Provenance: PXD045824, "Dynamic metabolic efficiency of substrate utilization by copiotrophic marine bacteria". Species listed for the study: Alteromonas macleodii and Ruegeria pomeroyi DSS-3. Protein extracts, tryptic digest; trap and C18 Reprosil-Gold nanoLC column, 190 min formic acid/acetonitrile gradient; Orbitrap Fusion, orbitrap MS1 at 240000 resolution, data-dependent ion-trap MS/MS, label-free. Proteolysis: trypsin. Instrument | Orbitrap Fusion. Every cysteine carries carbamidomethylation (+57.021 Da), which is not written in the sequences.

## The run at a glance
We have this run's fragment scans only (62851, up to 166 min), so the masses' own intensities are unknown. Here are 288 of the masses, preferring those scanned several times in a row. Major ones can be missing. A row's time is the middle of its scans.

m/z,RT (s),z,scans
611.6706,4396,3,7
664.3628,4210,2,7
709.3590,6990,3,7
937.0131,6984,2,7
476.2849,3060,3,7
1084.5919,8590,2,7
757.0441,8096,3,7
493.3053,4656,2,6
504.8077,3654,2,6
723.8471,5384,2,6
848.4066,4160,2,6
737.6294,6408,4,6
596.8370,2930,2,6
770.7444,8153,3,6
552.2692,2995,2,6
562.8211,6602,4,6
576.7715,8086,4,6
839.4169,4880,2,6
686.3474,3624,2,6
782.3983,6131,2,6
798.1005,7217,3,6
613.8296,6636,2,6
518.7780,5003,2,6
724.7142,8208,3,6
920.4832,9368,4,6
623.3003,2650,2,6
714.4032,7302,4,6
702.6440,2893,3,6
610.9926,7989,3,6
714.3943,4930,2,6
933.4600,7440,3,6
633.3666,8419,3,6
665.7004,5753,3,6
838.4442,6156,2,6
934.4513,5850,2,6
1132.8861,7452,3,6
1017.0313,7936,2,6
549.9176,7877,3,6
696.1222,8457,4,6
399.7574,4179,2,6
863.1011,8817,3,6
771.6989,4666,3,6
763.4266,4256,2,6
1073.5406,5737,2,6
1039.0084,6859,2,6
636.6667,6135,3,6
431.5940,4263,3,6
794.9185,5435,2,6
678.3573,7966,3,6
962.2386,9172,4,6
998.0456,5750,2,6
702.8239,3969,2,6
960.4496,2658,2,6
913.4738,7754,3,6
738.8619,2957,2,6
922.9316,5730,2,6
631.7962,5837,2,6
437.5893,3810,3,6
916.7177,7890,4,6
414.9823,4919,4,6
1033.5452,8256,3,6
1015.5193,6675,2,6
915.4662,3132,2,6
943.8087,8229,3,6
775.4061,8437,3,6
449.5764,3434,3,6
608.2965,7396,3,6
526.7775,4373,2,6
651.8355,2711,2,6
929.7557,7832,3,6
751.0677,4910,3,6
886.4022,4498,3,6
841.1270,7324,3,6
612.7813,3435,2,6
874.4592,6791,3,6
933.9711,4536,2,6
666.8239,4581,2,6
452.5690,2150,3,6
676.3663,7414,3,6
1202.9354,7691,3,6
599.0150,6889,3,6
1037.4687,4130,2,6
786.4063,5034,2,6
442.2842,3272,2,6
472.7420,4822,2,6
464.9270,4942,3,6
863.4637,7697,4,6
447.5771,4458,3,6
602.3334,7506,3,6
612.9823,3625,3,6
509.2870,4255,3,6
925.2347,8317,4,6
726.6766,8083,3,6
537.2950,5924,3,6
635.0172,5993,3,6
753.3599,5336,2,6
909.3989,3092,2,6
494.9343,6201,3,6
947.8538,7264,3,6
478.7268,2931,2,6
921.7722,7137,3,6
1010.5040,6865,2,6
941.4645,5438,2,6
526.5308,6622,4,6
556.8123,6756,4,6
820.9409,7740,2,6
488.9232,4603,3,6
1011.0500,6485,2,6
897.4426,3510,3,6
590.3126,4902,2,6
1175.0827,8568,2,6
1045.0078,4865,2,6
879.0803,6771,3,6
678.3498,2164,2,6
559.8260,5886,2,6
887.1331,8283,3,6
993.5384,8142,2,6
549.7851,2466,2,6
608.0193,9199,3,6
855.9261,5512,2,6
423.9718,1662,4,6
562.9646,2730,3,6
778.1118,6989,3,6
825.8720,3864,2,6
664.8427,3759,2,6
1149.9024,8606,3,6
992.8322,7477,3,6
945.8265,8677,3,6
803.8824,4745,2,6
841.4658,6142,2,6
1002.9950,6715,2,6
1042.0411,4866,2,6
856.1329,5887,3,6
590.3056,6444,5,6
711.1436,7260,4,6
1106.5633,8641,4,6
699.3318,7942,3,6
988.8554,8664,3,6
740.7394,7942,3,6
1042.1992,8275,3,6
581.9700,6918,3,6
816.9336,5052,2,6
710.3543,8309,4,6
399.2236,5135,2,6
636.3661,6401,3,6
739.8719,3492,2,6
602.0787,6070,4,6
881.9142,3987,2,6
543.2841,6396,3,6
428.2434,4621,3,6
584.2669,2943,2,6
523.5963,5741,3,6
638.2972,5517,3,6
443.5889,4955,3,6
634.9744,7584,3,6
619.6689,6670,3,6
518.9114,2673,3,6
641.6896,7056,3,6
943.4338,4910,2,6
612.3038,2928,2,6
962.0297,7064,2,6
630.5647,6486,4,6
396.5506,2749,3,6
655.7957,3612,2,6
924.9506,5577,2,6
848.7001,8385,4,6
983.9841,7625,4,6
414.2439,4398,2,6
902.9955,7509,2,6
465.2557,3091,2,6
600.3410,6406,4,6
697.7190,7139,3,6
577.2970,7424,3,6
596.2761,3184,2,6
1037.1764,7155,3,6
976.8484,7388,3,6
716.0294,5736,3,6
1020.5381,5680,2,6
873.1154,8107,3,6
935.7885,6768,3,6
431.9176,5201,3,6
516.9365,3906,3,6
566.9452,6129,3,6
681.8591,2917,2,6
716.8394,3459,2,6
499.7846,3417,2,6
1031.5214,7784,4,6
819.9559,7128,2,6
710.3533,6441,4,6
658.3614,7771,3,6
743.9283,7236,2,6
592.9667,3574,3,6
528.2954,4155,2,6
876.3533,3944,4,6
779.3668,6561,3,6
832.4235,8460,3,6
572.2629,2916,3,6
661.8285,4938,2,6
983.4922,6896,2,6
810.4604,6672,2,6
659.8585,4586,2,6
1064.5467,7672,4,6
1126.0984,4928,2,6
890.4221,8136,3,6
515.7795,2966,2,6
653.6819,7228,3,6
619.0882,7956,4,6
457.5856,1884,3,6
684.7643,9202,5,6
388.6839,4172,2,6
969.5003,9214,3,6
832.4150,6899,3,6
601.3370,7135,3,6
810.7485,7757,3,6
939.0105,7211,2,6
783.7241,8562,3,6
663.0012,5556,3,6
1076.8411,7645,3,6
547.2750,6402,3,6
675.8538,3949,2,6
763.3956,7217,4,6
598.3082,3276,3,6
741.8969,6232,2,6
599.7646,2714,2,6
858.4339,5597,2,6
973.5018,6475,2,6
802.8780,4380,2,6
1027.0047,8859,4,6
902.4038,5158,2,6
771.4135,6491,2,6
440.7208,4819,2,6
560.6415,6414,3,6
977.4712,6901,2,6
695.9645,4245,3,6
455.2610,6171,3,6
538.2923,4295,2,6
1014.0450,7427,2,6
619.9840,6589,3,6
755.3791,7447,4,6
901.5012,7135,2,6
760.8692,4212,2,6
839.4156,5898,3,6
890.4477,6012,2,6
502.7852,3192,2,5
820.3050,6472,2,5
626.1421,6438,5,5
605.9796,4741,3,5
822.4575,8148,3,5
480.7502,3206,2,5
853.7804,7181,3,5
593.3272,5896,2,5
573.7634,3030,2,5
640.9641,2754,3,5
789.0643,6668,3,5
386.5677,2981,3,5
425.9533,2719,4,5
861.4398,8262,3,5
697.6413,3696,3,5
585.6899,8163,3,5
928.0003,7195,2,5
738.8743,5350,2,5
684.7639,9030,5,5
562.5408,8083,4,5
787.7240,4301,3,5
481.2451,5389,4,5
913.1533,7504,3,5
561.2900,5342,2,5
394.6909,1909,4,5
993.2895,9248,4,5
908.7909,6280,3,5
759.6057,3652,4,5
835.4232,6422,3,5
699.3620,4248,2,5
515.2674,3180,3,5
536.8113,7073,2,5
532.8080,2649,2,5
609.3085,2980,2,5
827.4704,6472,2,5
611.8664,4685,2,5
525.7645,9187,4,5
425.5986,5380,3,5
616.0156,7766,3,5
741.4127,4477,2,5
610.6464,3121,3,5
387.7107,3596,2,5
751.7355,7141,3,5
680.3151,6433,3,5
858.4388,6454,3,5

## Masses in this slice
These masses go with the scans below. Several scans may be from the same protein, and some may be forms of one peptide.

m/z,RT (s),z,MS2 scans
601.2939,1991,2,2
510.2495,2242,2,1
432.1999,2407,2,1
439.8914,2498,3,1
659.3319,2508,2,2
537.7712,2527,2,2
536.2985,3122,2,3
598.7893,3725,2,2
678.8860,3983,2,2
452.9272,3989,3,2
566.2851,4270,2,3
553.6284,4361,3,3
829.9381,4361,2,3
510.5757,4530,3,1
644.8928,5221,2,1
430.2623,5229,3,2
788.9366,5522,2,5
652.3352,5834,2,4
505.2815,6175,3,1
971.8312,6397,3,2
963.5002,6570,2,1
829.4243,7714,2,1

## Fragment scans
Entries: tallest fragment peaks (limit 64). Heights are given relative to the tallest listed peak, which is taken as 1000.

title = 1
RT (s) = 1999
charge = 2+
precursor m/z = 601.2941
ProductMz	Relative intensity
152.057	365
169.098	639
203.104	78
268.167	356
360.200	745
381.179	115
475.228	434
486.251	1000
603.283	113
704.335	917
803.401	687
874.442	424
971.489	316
Best hit: ETPAVTQDGQR
Confidence: secure, 99%
Peak identities: 169.10 [PA internal], 203.10 [a2], 268.17 [PAV internal], 360.20 [y3], 381.18 [b4-18], 475.23 [y4], 486.25 [y9^2+], 603.28 [y5], 704.34 [y6], 803.40 [y7], 874.44 [y8], 971.49 [y9]

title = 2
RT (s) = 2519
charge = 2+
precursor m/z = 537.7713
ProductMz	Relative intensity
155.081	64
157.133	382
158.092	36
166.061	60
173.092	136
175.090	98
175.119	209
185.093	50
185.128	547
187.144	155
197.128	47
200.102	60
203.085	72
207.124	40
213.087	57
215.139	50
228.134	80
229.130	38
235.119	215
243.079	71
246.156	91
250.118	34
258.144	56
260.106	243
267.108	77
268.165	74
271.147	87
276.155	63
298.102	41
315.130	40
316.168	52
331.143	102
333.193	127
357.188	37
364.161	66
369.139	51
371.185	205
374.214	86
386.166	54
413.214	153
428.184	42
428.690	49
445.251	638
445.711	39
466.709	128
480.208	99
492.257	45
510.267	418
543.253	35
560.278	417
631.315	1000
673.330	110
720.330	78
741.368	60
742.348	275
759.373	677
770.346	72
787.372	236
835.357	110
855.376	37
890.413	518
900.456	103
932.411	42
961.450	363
Best hit: IAMQADAQAR
Confidence: secure, 99%
Peak identities: 157.13 [a2], 158.09 [y1-17], 175.09 [AM-28 internal], 175.12 [y1], 185.13 [b2], 200.10 [QA internal], 203.09 [AM internal], 229.13 [y2-17], 246.16 [y2], 260.11 [MQ internal], 315.13 [QAD internal], 316.17 [b3], 331.14 [AMQ internal], 357.19 [y3-17], 371.19 [y7-18^2+], 374.21 [y3], 386.17 [QADA internal], 445.25 [y4], 445.71 [y8^2+], 543.25 [y5-17], 560.28 [y5], 631.32 [y6], 741.37 [y7-18], 742.35 [y7-17], 759.37 [y7], 890.41 [y8], 961.45 [y9]
Likely co-fragmented peptide: ATINYPHEK/2 at m/z 536.77, with 173.09 [b2], 276.16 [y2], 413.21 [y3], 510.27 [y4], 673.33 [y5], 787.37 [y6], 900.46 [y7]

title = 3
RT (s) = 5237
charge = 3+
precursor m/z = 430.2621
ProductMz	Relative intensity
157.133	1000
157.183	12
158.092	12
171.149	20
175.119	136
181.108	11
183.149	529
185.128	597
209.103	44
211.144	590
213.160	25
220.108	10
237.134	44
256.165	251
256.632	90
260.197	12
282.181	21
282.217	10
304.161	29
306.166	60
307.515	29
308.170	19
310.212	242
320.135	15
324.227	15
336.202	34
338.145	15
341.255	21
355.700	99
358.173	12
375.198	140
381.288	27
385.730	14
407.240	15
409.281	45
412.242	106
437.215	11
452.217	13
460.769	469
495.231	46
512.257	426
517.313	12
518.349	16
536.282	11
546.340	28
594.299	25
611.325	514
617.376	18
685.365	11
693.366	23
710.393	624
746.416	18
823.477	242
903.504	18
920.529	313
Best hit: ALAIPLVVHAER
Confidence: secure, 99%
Peak identities: 157.13 [a2], 158.09 [y1-17], 175.12 [y1], 181.11 [HA-28 internal], 183.15 [IP-28 internal], 185.13 [b2], 209.10 [HA internal], 211.14 [IP internal], 213.16 [LV internal], 237.13 [VH internal], 256.17 [b3], 256.63 [y4^2+], 282.18 [AIP internal], 304.16 [y2], 306.17 [y5^2+], 308.17 [VHA internal], 310.21 [PLV internal], 320.14 [HAE-18 internal], 324.23 [IPL internal], 336.20 [VVH internal], 338.15 [HAE internal], 355.70 [y6^2+], 358.17 [y3-17], 375.20 [y3], 407.24 [VVHA internal], 409.28 [PLVV internal], 412.24 [y7^2+], 437.22 [VHAE internal], 460.77 [y8^2+], 495.23 [y4-17], 512.26 [y4], 517.31 [y9^2+], 546.34 [PLVVH internal], 594.30 [y5-17], 611.33 [y5], 617.38 [PLVVHA internal], 693.37 [y6-17], 710.39 [y6], 823.48 [y7], 903.50 [y8-17], 920.53 [y8]

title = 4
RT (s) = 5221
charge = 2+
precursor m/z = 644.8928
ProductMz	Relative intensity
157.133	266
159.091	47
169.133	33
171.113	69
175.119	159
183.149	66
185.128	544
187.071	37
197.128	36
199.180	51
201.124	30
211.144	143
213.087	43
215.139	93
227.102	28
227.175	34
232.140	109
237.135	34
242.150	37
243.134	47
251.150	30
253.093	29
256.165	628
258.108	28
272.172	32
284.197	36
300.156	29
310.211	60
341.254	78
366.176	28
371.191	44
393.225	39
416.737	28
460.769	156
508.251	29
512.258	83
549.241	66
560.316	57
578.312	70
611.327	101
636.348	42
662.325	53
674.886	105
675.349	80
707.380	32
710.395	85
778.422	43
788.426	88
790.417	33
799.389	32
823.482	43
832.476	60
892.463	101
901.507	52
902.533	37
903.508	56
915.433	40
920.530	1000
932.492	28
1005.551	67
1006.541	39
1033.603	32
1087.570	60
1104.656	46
The same neutral mass as scan 3, in a different charge state and at about the same time. Recurring here: that scan's b3, y1, y4, y5, y6, y7, y8 and y8^2+.
Best hit: ALAIPLVVHAER
Confidence: secure, 99%
Peak identities: 157.13 [a2], 175.12 [y1], 183.15 [IP-28 internal], 185.13 [b2], 211.14 [IP internal], 237.14 [VH internal], 256.17 [b3], 310.21 [PLV internal], 460.77 [y8^2+], 512.26 [y4], 611.33 [y5], 710.40 [y6], 823.48 [y7], 903.51 [y8-17], 920.53 [y8], 1104.66 [y10]
Likely co-fragmented peptide: VAILNANYIAAR/2 at m/z 644.87, with 171.11 [b2], 284.20 [b3], 707.38 [y6], 778.42 [y7], 892.46 [y8], 1005.55 [y9]

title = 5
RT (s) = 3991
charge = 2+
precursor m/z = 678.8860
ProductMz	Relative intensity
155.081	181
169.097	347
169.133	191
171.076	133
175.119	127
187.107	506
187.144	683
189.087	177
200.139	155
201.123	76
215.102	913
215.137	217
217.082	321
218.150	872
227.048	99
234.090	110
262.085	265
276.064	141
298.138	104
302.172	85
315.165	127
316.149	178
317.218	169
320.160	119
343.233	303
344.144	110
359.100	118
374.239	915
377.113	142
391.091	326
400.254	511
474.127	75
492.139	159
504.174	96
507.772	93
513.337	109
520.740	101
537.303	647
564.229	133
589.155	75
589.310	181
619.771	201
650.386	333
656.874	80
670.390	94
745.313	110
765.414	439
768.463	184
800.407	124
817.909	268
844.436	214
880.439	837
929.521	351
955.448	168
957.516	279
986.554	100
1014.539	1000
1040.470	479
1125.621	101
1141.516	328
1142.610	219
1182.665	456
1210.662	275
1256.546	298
Best hit: TLSMRPASIGPVK
Confidence: secure, 99%
Peak identities: 187.14 [a2], 215.14 [b2], 302.17 [b3], 343.23 [y3], 400.25 [y4], 507.77 [b10^2+], 513.34 [y5], 589.31 [b5], 768.46 [y8], 844.44 [b8], 929.52 [a9], 957.52 [b9], 1014.54 [b10], 1125.62 [y11-17], 1182.67 [a12], 1210.66 [b12]
Likely co-fragmented peptide: VDTCDDLYGVAK/2 at m/z 678.31, with 215.10 [b2], 218.15 [y2], 316.15 [b3], 317.22 [y3], 374.24 [y4], 537.30 [y5], 650.39 [y6], 765.41 [y7], 880.44 [y8], 1040.47 [y9], 1141.52 [y10], 1256.55 [y11]

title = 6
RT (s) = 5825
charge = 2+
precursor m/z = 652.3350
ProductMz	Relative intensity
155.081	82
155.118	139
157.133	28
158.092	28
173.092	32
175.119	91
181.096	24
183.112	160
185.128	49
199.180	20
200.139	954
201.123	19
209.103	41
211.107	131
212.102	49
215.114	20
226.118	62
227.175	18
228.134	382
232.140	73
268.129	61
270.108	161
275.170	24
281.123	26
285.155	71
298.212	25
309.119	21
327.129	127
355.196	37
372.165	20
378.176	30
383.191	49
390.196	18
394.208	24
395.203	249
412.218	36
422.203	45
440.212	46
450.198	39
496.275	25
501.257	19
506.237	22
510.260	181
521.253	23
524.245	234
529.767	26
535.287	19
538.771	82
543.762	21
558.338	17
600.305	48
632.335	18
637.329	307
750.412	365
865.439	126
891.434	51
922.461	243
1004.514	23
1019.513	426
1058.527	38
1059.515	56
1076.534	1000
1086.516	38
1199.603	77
Best hit: NIGPGDLLEYGR
Confidence: secure, 99%
Peak identities: 155.08 [GP internal], 158.09 [y1-17], 175.12 [y1], 199.18 [LL-28 internal], 200.14 [a2], 211.11 [b2-17], 212.10 [GPG internal], 215.11 [y2-17], 227.18 [LL internal], 228.13 [b2], 232.14 [y2], 268.13 [b3-17], 270.11 [PGD internal], 285.16 [b3], 327.13 [GPGD internal], 378.18 [y3-17], 383.19 [PGDL internal], 395.20 [y3], 422.20 [b5-17], 496.28 [PGDLL internal], 501.26 [y9-18^2+], 506.24 [y4-18], 510.26 [y9^2+], 524.25 [y4], 529.77 [y10-18^2+], 538.77 [y10^2+], 637.33 [y5], 750.41 [y6], 865.44 [y7], 922.46 [y8], 1019.51 [y9], 1058.53 [y10-18], 1059.52 [y10-17], 1076.53 [y10]
Likely co-fragmented peptide: ALILGAMAVGETR/2 at m/z 651.37, with 185.13 [b2], 298.21 [b3], 632.34 [y6], 891.43 [y9], 1004.51 [y10]

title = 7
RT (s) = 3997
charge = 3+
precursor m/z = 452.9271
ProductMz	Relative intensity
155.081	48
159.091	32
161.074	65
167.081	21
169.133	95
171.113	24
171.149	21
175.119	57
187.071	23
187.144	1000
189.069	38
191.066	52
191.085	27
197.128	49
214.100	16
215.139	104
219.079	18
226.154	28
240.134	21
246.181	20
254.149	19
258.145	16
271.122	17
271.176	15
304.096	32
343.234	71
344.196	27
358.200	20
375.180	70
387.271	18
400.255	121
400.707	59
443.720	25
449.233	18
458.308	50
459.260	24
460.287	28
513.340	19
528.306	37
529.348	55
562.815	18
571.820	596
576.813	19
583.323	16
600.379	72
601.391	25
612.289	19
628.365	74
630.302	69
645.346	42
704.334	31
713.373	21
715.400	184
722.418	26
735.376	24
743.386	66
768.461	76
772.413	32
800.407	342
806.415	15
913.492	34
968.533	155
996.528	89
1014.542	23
The same neutral mass as scan 5, at another charge and at about the same time. Recurring here: scan 5's b2, b10, y3, y4, y5 and y8.
Best hit: TLSMRPASIGPVK
Confidence: secure, 99%
Peak identities: 155.08 [GP internal], 171.11 [IG internal], 187.14 [a2], 191.09 [SM-28 internal], 197.13 [b2-18], 215.14 [b2], 219.08 [SM internal], 240.13 [SIG-18 internal], 246.18 [y2], 254.15 [GPV internal], 258.15 [SIG internal], 343.23 [y3], 375.18 [SMR internal], 400.26 [y4], 513.34 [y5], 528.31 [y10^2+], 562.82 [y11-18^2+], 571.82 [y11^2+], 628.37 [y12^2+], 768.46 [y8], 996.53 [b10-18], 1014.54 [b10]
Likely co-fragmented peptide: GMDAAAVLR/2 at m/z 452.24, with 175.12 [y1], 189.07 [b2], 304.10 [b3], 387.27 [y3], 458.31 [y4], 529.35 [y5], 600.38 [y6]

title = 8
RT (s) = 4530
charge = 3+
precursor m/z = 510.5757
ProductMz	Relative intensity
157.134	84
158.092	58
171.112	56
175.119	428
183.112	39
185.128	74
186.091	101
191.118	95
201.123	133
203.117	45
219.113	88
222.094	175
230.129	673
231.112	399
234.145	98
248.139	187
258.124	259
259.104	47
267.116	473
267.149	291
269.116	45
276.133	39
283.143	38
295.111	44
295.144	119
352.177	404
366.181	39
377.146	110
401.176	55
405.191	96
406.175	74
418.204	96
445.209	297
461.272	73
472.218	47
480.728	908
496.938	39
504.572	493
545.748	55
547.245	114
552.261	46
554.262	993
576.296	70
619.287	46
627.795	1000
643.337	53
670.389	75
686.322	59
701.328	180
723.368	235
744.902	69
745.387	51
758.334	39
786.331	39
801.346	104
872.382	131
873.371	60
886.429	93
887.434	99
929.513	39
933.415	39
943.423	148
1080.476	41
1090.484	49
Best hit: QFFFAADRENER
Confidence: secure, 99%
Peak identities: 158.09 [y1-17], 175.12 [y1], 191.12 [FA-28 internal], 219.11 [FA internal], 248.14 [a2], 258.12 [b2-18], 259.10 [b2-17], 267.15 [FF-28 internal], 276.13 [b2], 295.14 [FF internal], 352.18 [y5^2+], 366.18 [FFA internal], 401.18 [y3-17], 405.19 [b3-18], 406.18 [b3-17], 418.20 [y3], 445.21 [y7^2+], 472.22 [y8-17^2+], 480.73 [y8^2+], 504.57 [parent-18^3+], 545.75 [y9-17^2+], 547.25 [y4], 552.26 [b4-18], 554.26 [y9^2+], 619.29 [y10-17^2+], 627.80 [y10^2+], 686.32 [y5-17], 701.33 [y11^2+], 801.35 [y6-17], 872.38 [y7-17], 943.42 [y8-17], 1090.48 [y9-17]
Likely co-fragmented peptide: MYFDNLSK/2 at m/z 509.24, with 234.15 [y2], 295.11 [b2], 461.27 [y4], 576.30 [y5], 723.37 [y6], 886.43 [y7]

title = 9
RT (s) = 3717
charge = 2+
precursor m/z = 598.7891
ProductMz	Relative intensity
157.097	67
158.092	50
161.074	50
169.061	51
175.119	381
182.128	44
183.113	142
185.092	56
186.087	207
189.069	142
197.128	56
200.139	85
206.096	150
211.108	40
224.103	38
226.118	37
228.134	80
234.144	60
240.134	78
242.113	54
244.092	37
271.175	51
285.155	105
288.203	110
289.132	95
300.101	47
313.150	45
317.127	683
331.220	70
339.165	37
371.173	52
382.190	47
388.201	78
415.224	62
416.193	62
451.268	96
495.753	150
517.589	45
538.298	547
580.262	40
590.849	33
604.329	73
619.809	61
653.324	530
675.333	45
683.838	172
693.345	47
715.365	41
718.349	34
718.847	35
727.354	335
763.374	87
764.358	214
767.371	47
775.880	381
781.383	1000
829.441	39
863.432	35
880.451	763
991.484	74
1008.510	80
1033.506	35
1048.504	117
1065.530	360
Best hit: MGQVQDSYLR
Confidence: secure, 99%
Peak identities: 158.09 [y1-17], 161.07 [a2], 175.12 [y1], 186.09 [GQ internal], 189.07 [b2], 200.14 [QV-28 internal], 228.13 [QV internal], 244.09 [QD internal], 271.18 [y2-17], 285.16 [GQV internal], 288.20 [y2], 289.13 [a3], 300.10 [b3-17], 317.13 [b3], 382.19 [y6-18^2+], 388.20 [a4], 416.19 [b4], 451.27 [y3], 495.75 [y8-18^2+], 538.30 [y4], 653.32 [y5], 763.37 [y6-18], 764.36 [y6-17], 781.38 [y6], 863.43 [y7-17], 880.45 [y7], 991.48 [y8-17], 1008.51 [y8], 1048.50 [y9-17], 1065.53 [y9]

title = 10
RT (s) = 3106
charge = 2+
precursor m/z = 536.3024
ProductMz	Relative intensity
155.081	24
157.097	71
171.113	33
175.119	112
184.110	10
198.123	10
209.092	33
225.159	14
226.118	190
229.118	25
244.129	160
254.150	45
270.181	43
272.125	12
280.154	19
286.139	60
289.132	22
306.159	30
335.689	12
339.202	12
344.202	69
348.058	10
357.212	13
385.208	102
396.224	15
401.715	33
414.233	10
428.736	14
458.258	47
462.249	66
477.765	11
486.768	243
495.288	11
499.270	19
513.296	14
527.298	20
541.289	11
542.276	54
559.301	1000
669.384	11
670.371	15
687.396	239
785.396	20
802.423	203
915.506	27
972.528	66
Best hit: VGLDKPGVMR
Confidence: secure, 99%
Peak identities: 155.08 [PG internal], 157.10 [b2], 171.11 [GL internal], 175.12 [y1], 229.12 [LD internal], 244.13 [DK internal], 254.15 [PGV internal], 270.18 [b3], 280.15 [y5^2+], 286.14 [GLD internal], 289.13 [y2-17], 306.16 [y2], 335.69 [y6-17^2+], 344.20 [y6^2+], 357.21 [a4], 385.21 [b4], 401.72 [y7^2+], 414.23 [GLDK internal], 458.26 [y8^2+], 462.25 [y4], 477.77 [y9-18^2+], 486.77 [y9^2+], 495.29 [b5-18], 527.30 [parent-18^2+], 542.28 [y5-17], 559.30 [y5], 670.37 [y6-17], 687.40 [y6], 785.40 [y7-17], 802.42 [y7], 915.51 [y8], 972.53 [y9]

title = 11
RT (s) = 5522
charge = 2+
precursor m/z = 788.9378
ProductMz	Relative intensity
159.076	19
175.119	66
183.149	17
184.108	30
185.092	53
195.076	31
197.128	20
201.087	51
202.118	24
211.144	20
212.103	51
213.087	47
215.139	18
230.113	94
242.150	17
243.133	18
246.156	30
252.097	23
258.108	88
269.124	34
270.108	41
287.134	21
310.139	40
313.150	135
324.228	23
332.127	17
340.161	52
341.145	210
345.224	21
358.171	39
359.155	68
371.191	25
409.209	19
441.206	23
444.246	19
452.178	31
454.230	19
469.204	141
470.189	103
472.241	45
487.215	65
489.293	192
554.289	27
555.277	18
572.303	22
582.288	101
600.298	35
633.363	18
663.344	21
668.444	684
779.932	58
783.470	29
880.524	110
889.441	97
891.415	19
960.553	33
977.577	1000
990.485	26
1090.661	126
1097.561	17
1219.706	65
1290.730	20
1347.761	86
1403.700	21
Best hit: QTGAELPPDPILVAR
Confidence: secure, 99%
Peak identities: 159.08 [TG internal], 175.12 [y1], 183.15 [LP-28 internal], 201.09 [AE internal], 202.12 [a2], 211.14 [LP internal], 212.10 [b2-18], 213.09 [b2-17], 215.14 [EL-28 internal], 230.11 [b2], 243.13 [EL internal], 246.16 [y2], 258.11 [GAE internal], 269.12 [b3-18], 270.11 [b3-17], 287.13 [b3], 310.14 [PPD internal], 324.23 [PIL internal], 340.16 [b4-18], 341.15 [b4-17], 345.22 [y3], 358.17 [b4], 359.16 [TGAE internal], 371.19 [GAEL internal], 469.20 [b5-18], 470.19 [b5-17], 487.22 [b5], 489.29 [y9^2+], 572.30 [a6], 582.29 [b6-18], 600.30 [b6], 633.36 [PPDPIL internal], 668.44 [y6], 779.93 [parent-18^2+], 783.47 [y7], 880.52 [y8], 891.42 [b9-18], 960.55 [y9-17], 977.58 [y9], 1090.66 [y10], 1219.71 [y11], 1290.73 [y12], 1347.76 [y13]

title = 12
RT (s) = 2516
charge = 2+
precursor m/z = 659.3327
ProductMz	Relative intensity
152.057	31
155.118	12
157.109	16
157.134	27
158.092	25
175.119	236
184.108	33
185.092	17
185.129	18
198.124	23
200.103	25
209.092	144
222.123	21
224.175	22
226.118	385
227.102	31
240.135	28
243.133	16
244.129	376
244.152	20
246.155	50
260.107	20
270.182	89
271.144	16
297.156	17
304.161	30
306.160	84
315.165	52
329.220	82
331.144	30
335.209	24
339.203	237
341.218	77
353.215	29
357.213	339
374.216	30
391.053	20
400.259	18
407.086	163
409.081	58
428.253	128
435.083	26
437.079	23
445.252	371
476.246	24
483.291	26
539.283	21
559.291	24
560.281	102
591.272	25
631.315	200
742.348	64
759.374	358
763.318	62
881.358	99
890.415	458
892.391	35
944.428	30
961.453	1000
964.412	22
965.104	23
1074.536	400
Against scan 2, the neutral mass is about 243.12 Da heavier. Shared peaks include scan 2's y2, y3, y4, y5, y6, y7, y8 and y9. Moved by the same mass: that scan's b2 to 428.25 (b4 here), b3 to 559.29 (b5 here).
Best hit: DKIAMQADAQAR
Confidence: secure, 99%
Peak identities: 157.11 [y1-18], 157.13 [IA-28 internal], 158.09 [y1-17], 175.12 [y1], 185.13 [IA internal], 200.10 [QA internal], 226.12 [b2-18], 227.10 [b2-17], 244.13 [b2], 246.16 [y2], 260.11 [MQ internal], 329.22 [a3], 331.14 [AMQ internal], 339.20 [b3-18], 357.21 [b3], 374.22 [y3], 400.26 [a4], 428.25 [b4], 445.25 [y4], 559.29 [b5], 560.28 [y5], 631.32 [y6], 742.35 [y7-17], 759.37 [y7], 890.42 [y8], 944.43 [y9-17], 961.45 [y9], 1074.54 [y10]

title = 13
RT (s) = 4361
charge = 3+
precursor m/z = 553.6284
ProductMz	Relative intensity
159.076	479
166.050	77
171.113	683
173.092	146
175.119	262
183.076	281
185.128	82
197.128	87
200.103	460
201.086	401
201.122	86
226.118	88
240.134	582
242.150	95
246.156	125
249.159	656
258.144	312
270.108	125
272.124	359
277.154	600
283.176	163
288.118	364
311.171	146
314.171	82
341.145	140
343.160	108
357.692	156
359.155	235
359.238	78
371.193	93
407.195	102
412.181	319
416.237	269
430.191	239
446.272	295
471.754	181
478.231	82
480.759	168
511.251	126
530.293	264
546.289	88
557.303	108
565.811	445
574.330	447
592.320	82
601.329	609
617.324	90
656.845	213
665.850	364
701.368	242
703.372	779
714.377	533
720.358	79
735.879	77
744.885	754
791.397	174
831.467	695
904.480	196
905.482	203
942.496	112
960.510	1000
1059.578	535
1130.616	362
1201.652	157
Best hit: GLSAEAAVEKEQSLAR
Confidence: secure, 99%
Peak identities: 159.08 [SA internal], 171.11 [b2], 173.09 [AE-28 internal], 175.12 [y1], 183.08 [AE-18 internal], 185.13 [LA internal], 201.09 [AE internal], 201.12 [LS internal], 240.13 [b3-18], 242.15 [AAV internal], 246.16 [y2], 258.14 [b3], 270.11 [SAE-18 internal], 272.12 [AEA internal], 288.12 [SAE internal], 311.17 [b4-18], 343.16 [AEAA internal], 359.16 [SAEA internal], 359.24 [y3], 371.19 [EAAV internal], 416.24 [y7^2+], 446.27 [y4], 471.75 [y8-18^2+], 480.76 [y8^2+], 511.25 [b6-18], 530.29 [y9^2+], 557.30 [y5-17], 565.81 [y10^2+], 574.33 [y5], 592.32 [y11-18^2+], 601.33 [y11^2+], 656.85 [y12-18^2+], 665.85 [y12^2+], 701.37 [y13^2+], 703.37 [y6], 735.88 [y14-18^2+], 744.89 [y14^2+], 831.47 [y7], 942.50 [y8-18], 960.51 [y8], 1059.58 [y9], 1130.62 [y10], 1201.65 [y11]

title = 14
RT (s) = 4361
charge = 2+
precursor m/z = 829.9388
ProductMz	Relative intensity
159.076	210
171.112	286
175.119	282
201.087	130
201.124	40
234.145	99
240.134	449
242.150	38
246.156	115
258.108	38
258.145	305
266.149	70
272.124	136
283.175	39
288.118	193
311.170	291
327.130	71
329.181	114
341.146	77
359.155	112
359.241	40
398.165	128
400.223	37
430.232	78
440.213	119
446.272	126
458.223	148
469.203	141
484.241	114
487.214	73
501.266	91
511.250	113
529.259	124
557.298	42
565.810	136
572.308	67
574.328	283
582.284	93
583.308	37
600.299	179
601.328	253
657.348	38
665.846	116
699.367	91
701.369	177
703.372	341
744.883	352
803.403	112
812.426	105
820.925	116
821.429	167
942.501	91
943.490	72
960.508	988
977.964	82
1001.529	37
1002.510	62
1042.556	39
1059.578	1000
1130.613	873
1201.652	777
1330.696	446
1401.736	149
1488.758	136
The same neutral mass as scan 13, in a different charge state and at about the same time. The peaks in common include that scan's y9, y10, y10^2+, y11, y11^2+, y12^2+, y13^2+ and y14^2+.
Best hit: GLSAEAAVEKEQSLAR
Confidence: secure, 99%
Peak identities: 159.08 [SA internal], 171.11 [b2], 175.12 [y1], 201.09 [AE internal], 201.12 [LS internal], 240.13 [b3-18], 242.15 [AAV internal], 246.16 [y2], 258.11 [EQ internal], 258.15 [b3], 272.12 [AEA internal], 288.12 [SAE internal], 311.17 [b4-18], 329.18 [b4], 359.16 [SAEA internal], 359.24 [y3], 430.23 [a5], 440.21 [b5-18], 446.27 [y4], 458.22 [b5], 501.27 [a6], 511.25 [b6-18], 529.26 [b6], 557.30 [y5-17], 565.81 [y10^2+], 574.33 [y5], 582.28 [b7-18], 600.30 [b7], 601.33 [y11^2+], 665.85 [y12^2+], 699.37 [b8], 701.37 [y13^2+], 703.37 [y6], 744.88 [y14^2+], 820.93 [parent-18^2+], 821.43 [parent-17^2+], 942.50 [y8-18], 943.49 [y8-17], 960.51 [y8], 1042.56 [y9-17], 1059.58 [y9], 1130.61 [y10], 1201.65 [y11], 1330.70 [y12], 1401.74 [y13], 1488.76 [y14]

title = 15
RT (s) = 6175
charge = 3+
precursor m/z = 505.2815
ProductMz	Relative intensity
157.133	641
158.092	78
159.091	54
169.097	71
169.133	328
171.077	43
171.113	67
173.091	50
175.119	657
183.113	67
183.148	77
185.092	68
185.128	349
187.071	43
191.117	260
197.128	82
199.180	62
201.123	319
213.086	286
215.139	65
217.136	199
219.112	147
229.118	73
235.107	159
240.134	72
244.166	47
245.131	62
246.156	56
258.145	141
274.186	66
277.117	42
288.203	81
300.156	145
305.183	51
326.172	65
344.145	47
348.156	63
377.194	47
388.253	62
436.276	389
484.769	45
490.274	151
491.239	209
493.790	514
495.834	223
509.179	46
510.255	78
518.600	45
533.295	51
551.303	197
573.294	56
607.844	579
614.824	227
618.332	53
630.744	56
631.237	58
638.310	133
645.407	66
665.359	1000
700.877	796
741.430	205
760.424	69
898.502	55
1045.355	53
Best hit: LADLDDLSNRLLR
Confidence: secure, 99%
Peak identities: 157.13 [a2], 158.09 [y1-17], 175.12 [y1], 183.11 [LS-18 internal], 185.13 [b2], 187.07 [AD internal], 201.12 [LS internal], 229.12 [DL internal], 288.20 [y2], 300.16 [b3], 344.15 [DLD internal], 436.28 [y7^2+], 493.79 [y8^2+], 510.26 [b5-18], 551.30 [y9^2+], 607.84 [y10^2+], 665.36 [y11^2+], 700.88 [y12^2+], 741.43 [y6-17]

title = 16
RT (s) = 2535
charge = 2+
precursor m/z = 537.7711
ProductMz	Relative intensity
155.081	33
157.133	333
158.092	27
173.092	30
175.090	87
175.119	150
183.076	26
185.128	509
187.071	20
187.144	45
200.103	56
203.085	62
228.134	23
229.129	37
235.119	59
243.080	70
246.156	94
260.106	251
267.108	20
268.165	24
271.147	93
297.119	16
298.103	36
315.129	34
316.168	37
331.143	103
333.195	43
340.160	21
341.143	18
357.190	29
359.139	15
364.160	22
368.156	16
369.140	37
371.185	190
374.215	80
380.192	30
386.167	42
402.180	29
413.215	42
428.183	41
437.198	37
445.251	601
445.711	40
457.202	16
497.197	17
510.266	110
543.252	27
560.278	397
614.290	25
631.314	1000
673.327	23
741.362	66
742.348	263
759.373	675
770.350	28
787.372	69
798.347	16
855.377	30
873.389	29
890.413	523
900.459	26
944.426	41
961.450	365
The same precursor as scan 2 and at about the same time. Recurring here: scan 2's y3, y4, y5, y6, y7, y8, y8^2+ and y9.
Best hit: IAMQADAQAR
Confidence: secure, 99%
Peak identities: 157.13 [a2], 158.09 [y1-17], 175.09 [AM-28 internal], 175.12 [y1], 185.13 [b2], 187.07 [AD internal], 200.10 [QA internal], 203.09 [AM internal], 229.13 [y2-17], 246.16 [y2], 260.11 [MQ internal], 315.13 [QAD internal], 316.17 [b3], 331.14 [AMQ internal], 357.19 [y3-17], 371.19 [y7-18^2+], 374.22 [y3], 380.19 [y7^2+], 386.17 [QADA internal], 402.18 [AMQA internal], 437.20 [y8-17^2+], 445.25 [y4], 445.71 [y8^2+], 543.25 [y5-17], 560.28 [y5], 614.29 [y6-17], 631.31 [y6], 741.36 [y7-18], 742.35 [y7-17], 759.37 [y7], 873.39 [y8-17], 890.41 [y8], 944.43 [y9-17], 961.45 [y9]
Likely co-fragmented peptide: ATINYPHEK/2 at m/z 536.77, with 173.09 [b2], 413.22 [y3], 510.27 [y4], 673.33 [y5], 787.37 [y6], 900.46 [y7]

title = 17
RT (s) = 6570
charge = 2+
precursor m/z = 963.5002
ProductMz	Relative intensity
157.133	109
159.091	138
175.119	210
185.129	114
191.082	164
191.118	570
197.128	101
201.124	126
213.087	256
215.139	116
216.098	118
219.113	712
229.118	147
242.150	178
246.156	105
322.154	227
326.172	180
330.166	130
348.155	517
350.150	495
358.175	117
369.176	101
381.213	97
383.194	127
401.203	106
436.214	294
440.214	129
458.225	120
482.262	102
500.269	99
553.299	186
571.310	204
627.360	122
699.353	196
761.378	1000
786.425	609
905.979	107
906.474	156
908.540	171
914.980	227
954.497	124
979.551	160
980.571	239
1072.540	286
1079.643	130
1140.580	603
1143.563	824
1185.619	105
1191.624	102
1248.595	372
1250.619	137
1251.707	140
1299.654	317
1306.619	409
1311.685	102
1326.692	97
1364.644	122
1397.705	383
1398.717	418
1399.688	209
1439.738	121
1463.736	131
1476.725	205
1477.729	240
Best hit: GVQSVRPAVMDWLSQRP
Confidence: probable, 90%
Peak identities: 159.09 [immonium W], 627.36 [b6], 786.43 [y6], 905.98 [b16^2+], 906.47 [b16^2+ iso1], 954.50 [parent-18^2+], 1140.58 [b11], 1299.65 [y11], 1439.74 [b13]

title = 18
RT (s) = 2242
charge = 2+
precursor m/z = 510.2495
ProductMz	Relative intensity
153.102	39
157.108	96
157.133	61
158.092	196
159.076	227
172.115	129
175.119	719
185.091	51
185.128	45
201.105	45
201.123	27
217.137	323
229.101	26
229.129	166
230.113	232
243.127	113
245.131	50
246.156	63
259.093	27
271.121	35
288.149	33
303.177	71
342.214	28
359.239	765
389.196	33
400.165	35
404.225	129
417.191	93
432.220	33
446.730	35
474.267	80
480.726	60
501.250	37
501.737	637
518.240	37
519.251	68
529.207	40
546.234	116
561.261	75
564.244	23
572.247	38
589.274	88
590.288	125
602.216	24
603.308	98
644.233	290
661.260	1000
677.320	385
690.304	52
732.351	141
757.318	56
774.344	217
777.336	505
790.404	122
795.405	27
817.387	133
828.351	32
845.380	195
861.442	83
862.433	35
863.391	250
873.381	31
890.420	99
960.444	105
Best hit: RMEEDIAR
Confidence: secure, 99%
Peak identities: 157.11 [y1-18], 157.13 [IA-28 internal], 158.09 [y1-17], 175.12 [y1], 185.13 [IA internal], 229.13 [y2-17], 246.16 [y2], 259.09 [EE internal], 271.12 [b2-17], 288.15 [b2], 342.21 [y3-17], 359.24 [y3], 389.20 [a3], 400.17 [b3-17], 417.19 [b3], 474.27 [y4], 501.25 [parent-18^2+], 501.74 [parent-17^2+], 518.24 [a4], 529.21 [b4-17], 546.23 [b4], 603.31 [y5], 644.23 [b5-17], 661.26 [b5], 732.35 [y6], 757.32 [b6-17], 774.34 [b6], 817.39 [a7], 828.35 [b7-17], 845.38 [b7], 863.39 [y7]
Likely co-fragmented peptide: MLSEEEQR/2 at m/z 511.24, with 245.13 [b2], 303.18 [y2], 432.22 [y3], 561.26 [y4], 690.30 [y5], 777.34 [y6], 890.42 [y7]

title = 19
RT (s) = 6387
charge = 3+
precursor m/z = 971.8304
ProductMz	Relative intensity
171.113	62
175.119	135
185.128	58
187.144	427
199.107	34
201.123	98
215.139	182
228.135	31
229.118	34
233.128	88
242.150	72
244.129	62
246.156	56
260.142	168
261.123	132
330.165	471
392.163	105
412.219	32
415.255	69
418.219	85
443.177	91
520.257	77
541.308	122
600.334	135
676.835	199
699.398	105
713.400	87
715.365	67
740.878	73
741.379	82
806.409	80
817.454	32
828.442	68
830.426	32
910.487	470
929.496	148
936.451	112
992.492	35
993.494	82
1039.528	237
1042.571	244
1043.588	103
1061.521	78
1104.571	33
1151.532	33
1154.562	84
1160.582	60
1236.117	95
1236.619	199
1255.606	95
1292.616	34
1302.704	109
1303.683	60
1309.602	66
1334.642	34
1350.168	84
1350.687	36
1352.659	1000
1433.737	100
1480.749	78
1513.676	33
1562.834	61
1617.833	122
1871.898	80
Best hit: TLDIGSDKVLPYMKPTDEPNPALGWR
Confidence: secure, 99%
Peak identities: 171.11 [IG internal], 175.12 [y1], 185.13 [AL internal], 187.14 [a2], 199.11 [PT internal], 201.12 [LD-28 internal], 215.14 [b2], 229.12 [LD internal], 233.13 [PY-28 internal], 242.15 [ALG internal], 244.13 [DK internal], 260.14 [MK internal], 261.12 [PY internal], 330.17 [b3], 392.16 [PYM internal], 418.22 [y3], 443.18 [PTDE internal], 520.26 [PYMK internal], 676.84 [y12^2+], 699.40 [y6], 740.88 [y13^2+], 741.38 [y13^2+ iso1], 806.41 [y14^2+], 830.43 [b8], 910.49 [y8], 929.50 [b9], 936.45 [y16^2+], 993.49 [b18-18^2+], 1039.53 [y9], 1042.57 [b10], 1154.56 [y10], 1236.12 [y22^2+], 1236.62 [y22^2+ iso1], 1255.61 [y11], 1302.70 [b12], 1334.64 [y12-18], 1350.17 [y24^2+], 1352.66 [y12], 1433.74 [b13], 1480.75 [y13], 1871.90 [y16]

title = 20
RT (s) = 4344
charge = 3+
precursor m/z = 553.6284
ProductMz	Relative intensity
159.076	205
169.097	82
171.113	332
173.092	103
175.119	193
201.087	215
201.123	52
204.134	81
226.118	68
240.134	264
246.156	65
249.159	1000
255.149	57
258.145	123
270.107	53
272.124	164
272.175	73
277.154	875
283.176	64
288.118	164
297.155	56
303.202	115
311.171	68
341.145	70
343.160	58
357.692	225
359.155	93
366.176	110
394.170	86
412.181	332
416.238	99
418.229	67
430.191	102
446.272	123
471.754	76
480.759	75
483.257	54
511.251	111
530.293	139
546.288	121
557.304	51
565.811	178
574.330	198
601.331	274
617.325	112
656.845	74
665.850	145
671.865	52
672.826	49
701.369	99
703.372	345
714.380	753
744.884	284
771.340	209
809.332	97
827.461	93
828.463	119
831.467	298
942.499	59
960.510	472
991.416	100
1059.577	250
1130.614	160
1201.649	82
Same precursor as scan 13 and at about the same time. The peaks in common include that scan's y9^2+, y10, y10^2+, y11, y11^2+, y12^2+, y13^2+ and y14^2+.
Best hit: GLSAEAAVEKEQSLAR
Confidence: secure, 99%
Peak identities: 159.08 [SA internal], 171.11 [b2], 173.09 [AE-28 internal], 175.12 [y1], 201.09 [AE internal], 201.12 [LS internal], 240.13 [b3-18], 246.16 [y2], 258.15 [b3], 270.11 [SAE-18 internal], 272.12 [AEA internal], 288.12 [SAE internal], 311.17 [b4-18], 343.16 [AEAA internal], 359.16 [SAEA internal], 416.24 [y7^2+], 446.27 [y4], 471.75 [y8-18^2+], 480.76 [y8^2+], 511.25 [b6-18], 530.29 [y9^2+], 557.30 [y5-17], 565.81 [y10^2+], 574.33 [y5], 601.33 [y11^2+], 656.85 [y12-18^2+], 665.85 [y12^2+], 701.37 [y13^2+], 703.37 [y6], 744.88 [y14^2+], 831.47 [y7], 942.50 [y8-18], 960.51 [y8], 1059.58 [y9], 1130.61 [y10], 1201.65 [y11]

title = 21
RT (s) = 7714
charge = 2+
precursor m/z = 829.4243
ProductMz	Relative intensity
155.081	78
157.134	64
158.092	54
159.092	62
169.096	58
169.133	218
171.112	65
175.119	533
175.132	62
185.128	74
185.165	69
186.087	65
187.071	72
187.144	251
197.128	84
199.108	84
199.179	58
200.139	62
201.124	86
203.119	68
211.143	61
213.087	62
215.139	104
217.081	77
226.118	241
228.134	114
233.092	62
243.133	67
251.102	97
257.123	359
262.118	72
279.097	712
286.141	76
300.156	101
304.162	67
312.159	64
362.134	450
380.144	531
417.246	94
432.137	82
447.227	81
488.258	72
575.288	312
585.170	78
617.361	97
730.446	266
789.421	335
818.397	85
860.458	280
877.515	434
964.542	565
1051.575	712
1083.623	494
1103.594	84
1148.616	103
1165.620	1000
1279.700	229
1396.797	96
Best hit: YDTLNSSFLSLIER
Confidence: secure, 99%
Peak identities: 158.09 [y1-17], 175.12 [y1], 187.14 [TL-28 internal], 197.13 [TL-18 internal], 200.14 [LN-28 internal], 201.12 [LS internal], 215.14 [TL internal], 217.08 [DT internal], 228.13 [LN internal], 243.13 [IE internal], 251.10 [a2], 279.10 [b2], 304.16 [y2], 362.13 [b3-18], 380.14 [b3], 417.25 [y3], 617.36 [y5], 730.45 [y6], 877.52 [y7], 964.54 [y8], 1051.58 [y9], 1165.62 [y10]

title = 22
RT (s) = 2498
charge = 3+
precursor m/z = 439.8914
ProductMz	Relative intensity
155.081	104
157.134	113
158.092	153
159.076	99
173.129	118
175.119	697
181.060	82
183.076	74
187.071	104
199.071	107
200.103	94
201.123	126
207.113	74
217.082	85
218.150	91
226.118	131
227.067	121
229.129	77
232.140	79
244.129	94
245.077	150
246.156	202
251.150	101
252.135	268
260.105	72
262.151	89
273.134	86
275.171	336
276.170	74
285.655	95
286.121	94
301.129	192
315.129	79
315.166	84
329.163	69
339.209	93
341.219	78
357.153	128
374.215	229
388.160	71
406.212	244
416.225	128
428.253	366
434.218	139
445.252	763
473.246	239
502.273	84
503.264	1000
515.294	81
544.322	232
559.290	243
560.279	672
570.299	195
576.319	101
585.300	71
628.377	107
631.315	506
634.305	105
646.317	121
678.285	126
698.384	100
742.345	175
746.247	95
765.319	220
Same neutral mass as scan 12, in a different charge state and at about the same time. Recurring here: scan 12's b4, b5, y1, y2, y3, y4, y5 and y6.
Best hit: DKIAMQADAQAR
Confidence: secure, 99%
Peak identities: 158.09 [y1-17], 159.08 [AD-28 internal], 175.12 [y1], 187.07 [AD internal], 200.10 [QA internal], 226.12 [b2-18], 229.13 [y2-17], 244.13 [b2], 246.16 [y2], 260.11 [MQ internal], 315.13 [QAD internal], 374.22 [y3], 428.25 [b4], 434.22 [parent-17^3+], 445.25 [y4], 559.29 [b5], 560.28 [y5], 631.32 [y6], 742.35 [y7-17]
Likely co-fragmented peptide: EDMPMGAK/2 at m/z 439.69, with 218.15 [y2], 245.08 [b2], 275.17 [y3], 406.21 [y4], 503.26 [y5], 634.31 [y6]

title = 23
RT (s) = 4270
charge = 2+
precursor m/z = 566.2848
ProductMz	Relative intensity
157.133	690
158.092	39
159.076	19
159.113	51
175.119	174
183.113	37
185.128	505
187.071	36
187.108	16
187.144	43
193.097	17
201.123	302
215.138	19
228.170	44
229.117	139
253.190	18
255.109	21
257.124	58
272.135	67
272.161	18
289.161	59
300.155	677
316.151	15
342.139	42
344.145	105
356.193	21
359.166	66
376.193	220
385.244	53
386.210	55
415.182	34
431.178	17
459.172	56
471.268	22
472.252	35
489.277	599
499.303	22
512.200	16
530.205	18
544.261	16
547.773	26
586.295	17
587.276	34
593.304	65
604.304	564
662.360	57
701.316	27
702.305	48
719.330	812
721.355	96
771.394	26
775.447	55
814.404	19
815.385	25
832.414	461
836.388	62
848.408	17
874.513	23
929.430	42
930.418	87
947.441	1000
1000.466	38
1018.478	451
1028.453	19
Compared with scan 15, the neutral mass is about 382.27 Da lighter. The peaks in common include that scan's b2, b3 and y1.
Best hit: LADLDDLSNR
Confidence: secure, 99%
Peak identities: 157.13 [a2], 158.09 [y1-17], 159.08 [AD-28 internal], 175.12 [y1], 183.11 [LS-18 internal], 185.13 [b2], 187.07 [AD internal], 201.12 [LS internal], 229.12 [DL internal], 272.14 [y2-17], 272.16 [a3], 289.16 [y2], 300.16 [b3], 316.15 [DLS internal], 344.15 [DLD internal], 359.17 [y3-17], 376.19 [y3], 415.18 [ADLD internal], 431.18 [DDLS internal], 459.17 [DLDD internal], 471.27 [y4-18], 472.25 [y4-17], 489.28 [y4], 586.30 [y5-18], 587.28 [y5-17], 604.30 [y5], 701.32 [y6-18], 702.31 [y6-17], 719.33 [y6], 814.40 [y7-18], 815.39 [y7-17], 832.41 [y7], 929.43 [y8-18], 930.42 [y8-17], 947.44 [y8], 1000.47 [y9-18], 1018.48 [y9]

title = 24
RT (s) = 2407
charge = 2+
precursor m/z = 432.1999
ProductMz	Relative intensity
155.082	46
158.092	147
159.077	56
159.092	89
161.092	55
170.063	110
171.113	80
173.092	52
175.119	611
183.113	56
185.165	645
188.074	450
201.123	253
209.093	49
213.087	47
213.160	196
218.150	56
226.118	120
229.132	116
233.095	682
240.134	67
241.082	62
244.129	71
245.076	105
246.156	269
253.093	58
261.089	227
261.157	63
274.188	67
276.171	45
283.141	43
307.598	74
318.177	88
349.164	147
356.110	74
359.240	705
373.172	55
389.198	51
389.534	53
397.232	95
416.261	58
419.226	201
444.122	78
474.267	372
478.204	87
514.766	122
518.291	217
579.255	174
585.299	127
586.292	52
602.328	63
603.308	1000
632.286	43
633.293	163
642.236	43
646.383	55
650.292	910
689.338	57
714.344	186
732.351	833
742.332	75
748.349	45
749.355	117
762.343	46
Compared with scan 18, the neutral mass is about 156.10 Da lighter. The peaks in common include scan 18's y1, y2, y3, y4, y5 and y6. Shifted by that mass: that scan's b3 to 261.09 (b2 here).
Best hit: MEEDIAR
Confidence: secure, 99%
Peak identities: 158.09 [y1-17], 175.12 [y1], 229.13 [y2-17], 233.10 [a2], 245.08 [ED internal], 246.16 [y2], 261.09 [b2], 359.24 [y3], 474.27 [y4], 585.30 [y5-18], 603.31 [y5], 714.34 [y6-18], 732.35 [y6]

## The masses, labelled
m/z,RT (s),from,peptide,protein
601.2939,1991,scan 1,ETPAVTQDGQR,phosphoenolpyruvate--protein phosphotransferase (Q5LP18)
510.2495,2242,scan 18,RMEEDIAR,phosphoenolpyruvate--protein phosphotransferase (Q5LP18)
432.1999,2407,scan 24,MEEDIAR,phosphoenolpyruvate--protein phosphotransferase (Q5LP18)
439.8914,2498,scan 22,DKIAMQADAQAR,phosphoenolpyruvate--protein phosphotransferase (Q5LP18)
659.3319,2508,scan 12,DKIAMQADAQAR,phosphoenolpyruvate--protein phosphotransferase (Q5LP18)
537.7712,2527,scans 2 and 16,IAMQADAQAR,phosphoenolpyruvate--protein phosphotransferase (Q5LP18)
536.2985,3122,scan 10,VGLDKPGVMR,phosphoenolpyruvate--protein phosphotransferase (Q5LP18)
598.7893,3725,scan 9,MGQVQDSYLR,phosphoenolpyruvate--protein phosphotransferase (Q5LP18)
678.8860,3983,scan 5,TLSMRPASIGPVK,phosphoenolpyruvate--protein phosphotransferase (Q5LP18)
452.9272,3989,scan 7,TLSMRPASIGPVK,phosphoenolpyruvate--protein phosphotransferase (Q5LP18)
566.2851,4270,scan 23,LADLDDLSNR,phosphoenolpyruvate--protein phosphotransferase (Q5LP18)
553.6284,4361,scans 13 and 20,GLSAEAAVEKEQSLAR,phosphoenolpyruvate--protein phosphotransferase (Q5LP18)
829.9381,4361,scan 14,GLSAEAAVEKEQSLAR,phosphoenolpyruvate--protein phosphotransferase (Q5LP18)
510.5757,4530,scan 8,QFFFAADRENER,phosphoenolpyruvate--protein phosphotransferase (Q5LP18)
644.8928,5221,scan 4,ALAIPLVVHAER,phosphoenolpyruvate--protein phosphotransferase (Q5LP18)
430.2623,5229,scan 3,ALAIPLVVHAER,phosphoenolpyruvate--protein phosphotransferase (Q5LP18)
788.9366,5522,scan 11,QTGAELPPDPILVAR,phosphoenolpyruvate--protein phosphotransferase (Q5LP18)
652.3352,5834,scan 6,NIGPGDLLEYGR,phosphoenolpyruvate--protein phosphotransferase (Q5LP18)
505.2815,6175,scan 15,LADLDDLSNRLLR,phosphoenolpyruvate--protein phosphotransferase (Q5LP18)
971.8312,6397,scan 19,TLDIGSDKVLPYMKPTDEPNPALGWR,phosphoenolpyruvate--protein phosphotransferase (Q5LP18)
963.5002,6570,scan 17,GVQSVRPAVMDWLSQRP,phosphoenolpyruvate--protein phosphotransferase (Q5LP18)
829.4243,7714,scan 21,YDTLNSSFLSLIER,phosphoenolpyruvate--protein phosphotransferase (Q5LP18)

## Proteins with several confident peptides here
- Scans 1, 2, 3, 4, 5, 6, 7, 8, 9, 10, 11, 12, 13, 14, 15, 16, 17, 18, 19, 20, 21, 22, 23 and 24: 18 peptides of phosphoenolpyruvate--protein phosphotransferase (SPO3034, Q5LP18). These scans cover residues 265-288, 291-300, 303-315, 323-349, 371-382, 416-427, 433-443, 508-533, 537-546, 633-644, 649-662, 697-709 and 731-747 of its 747 residues.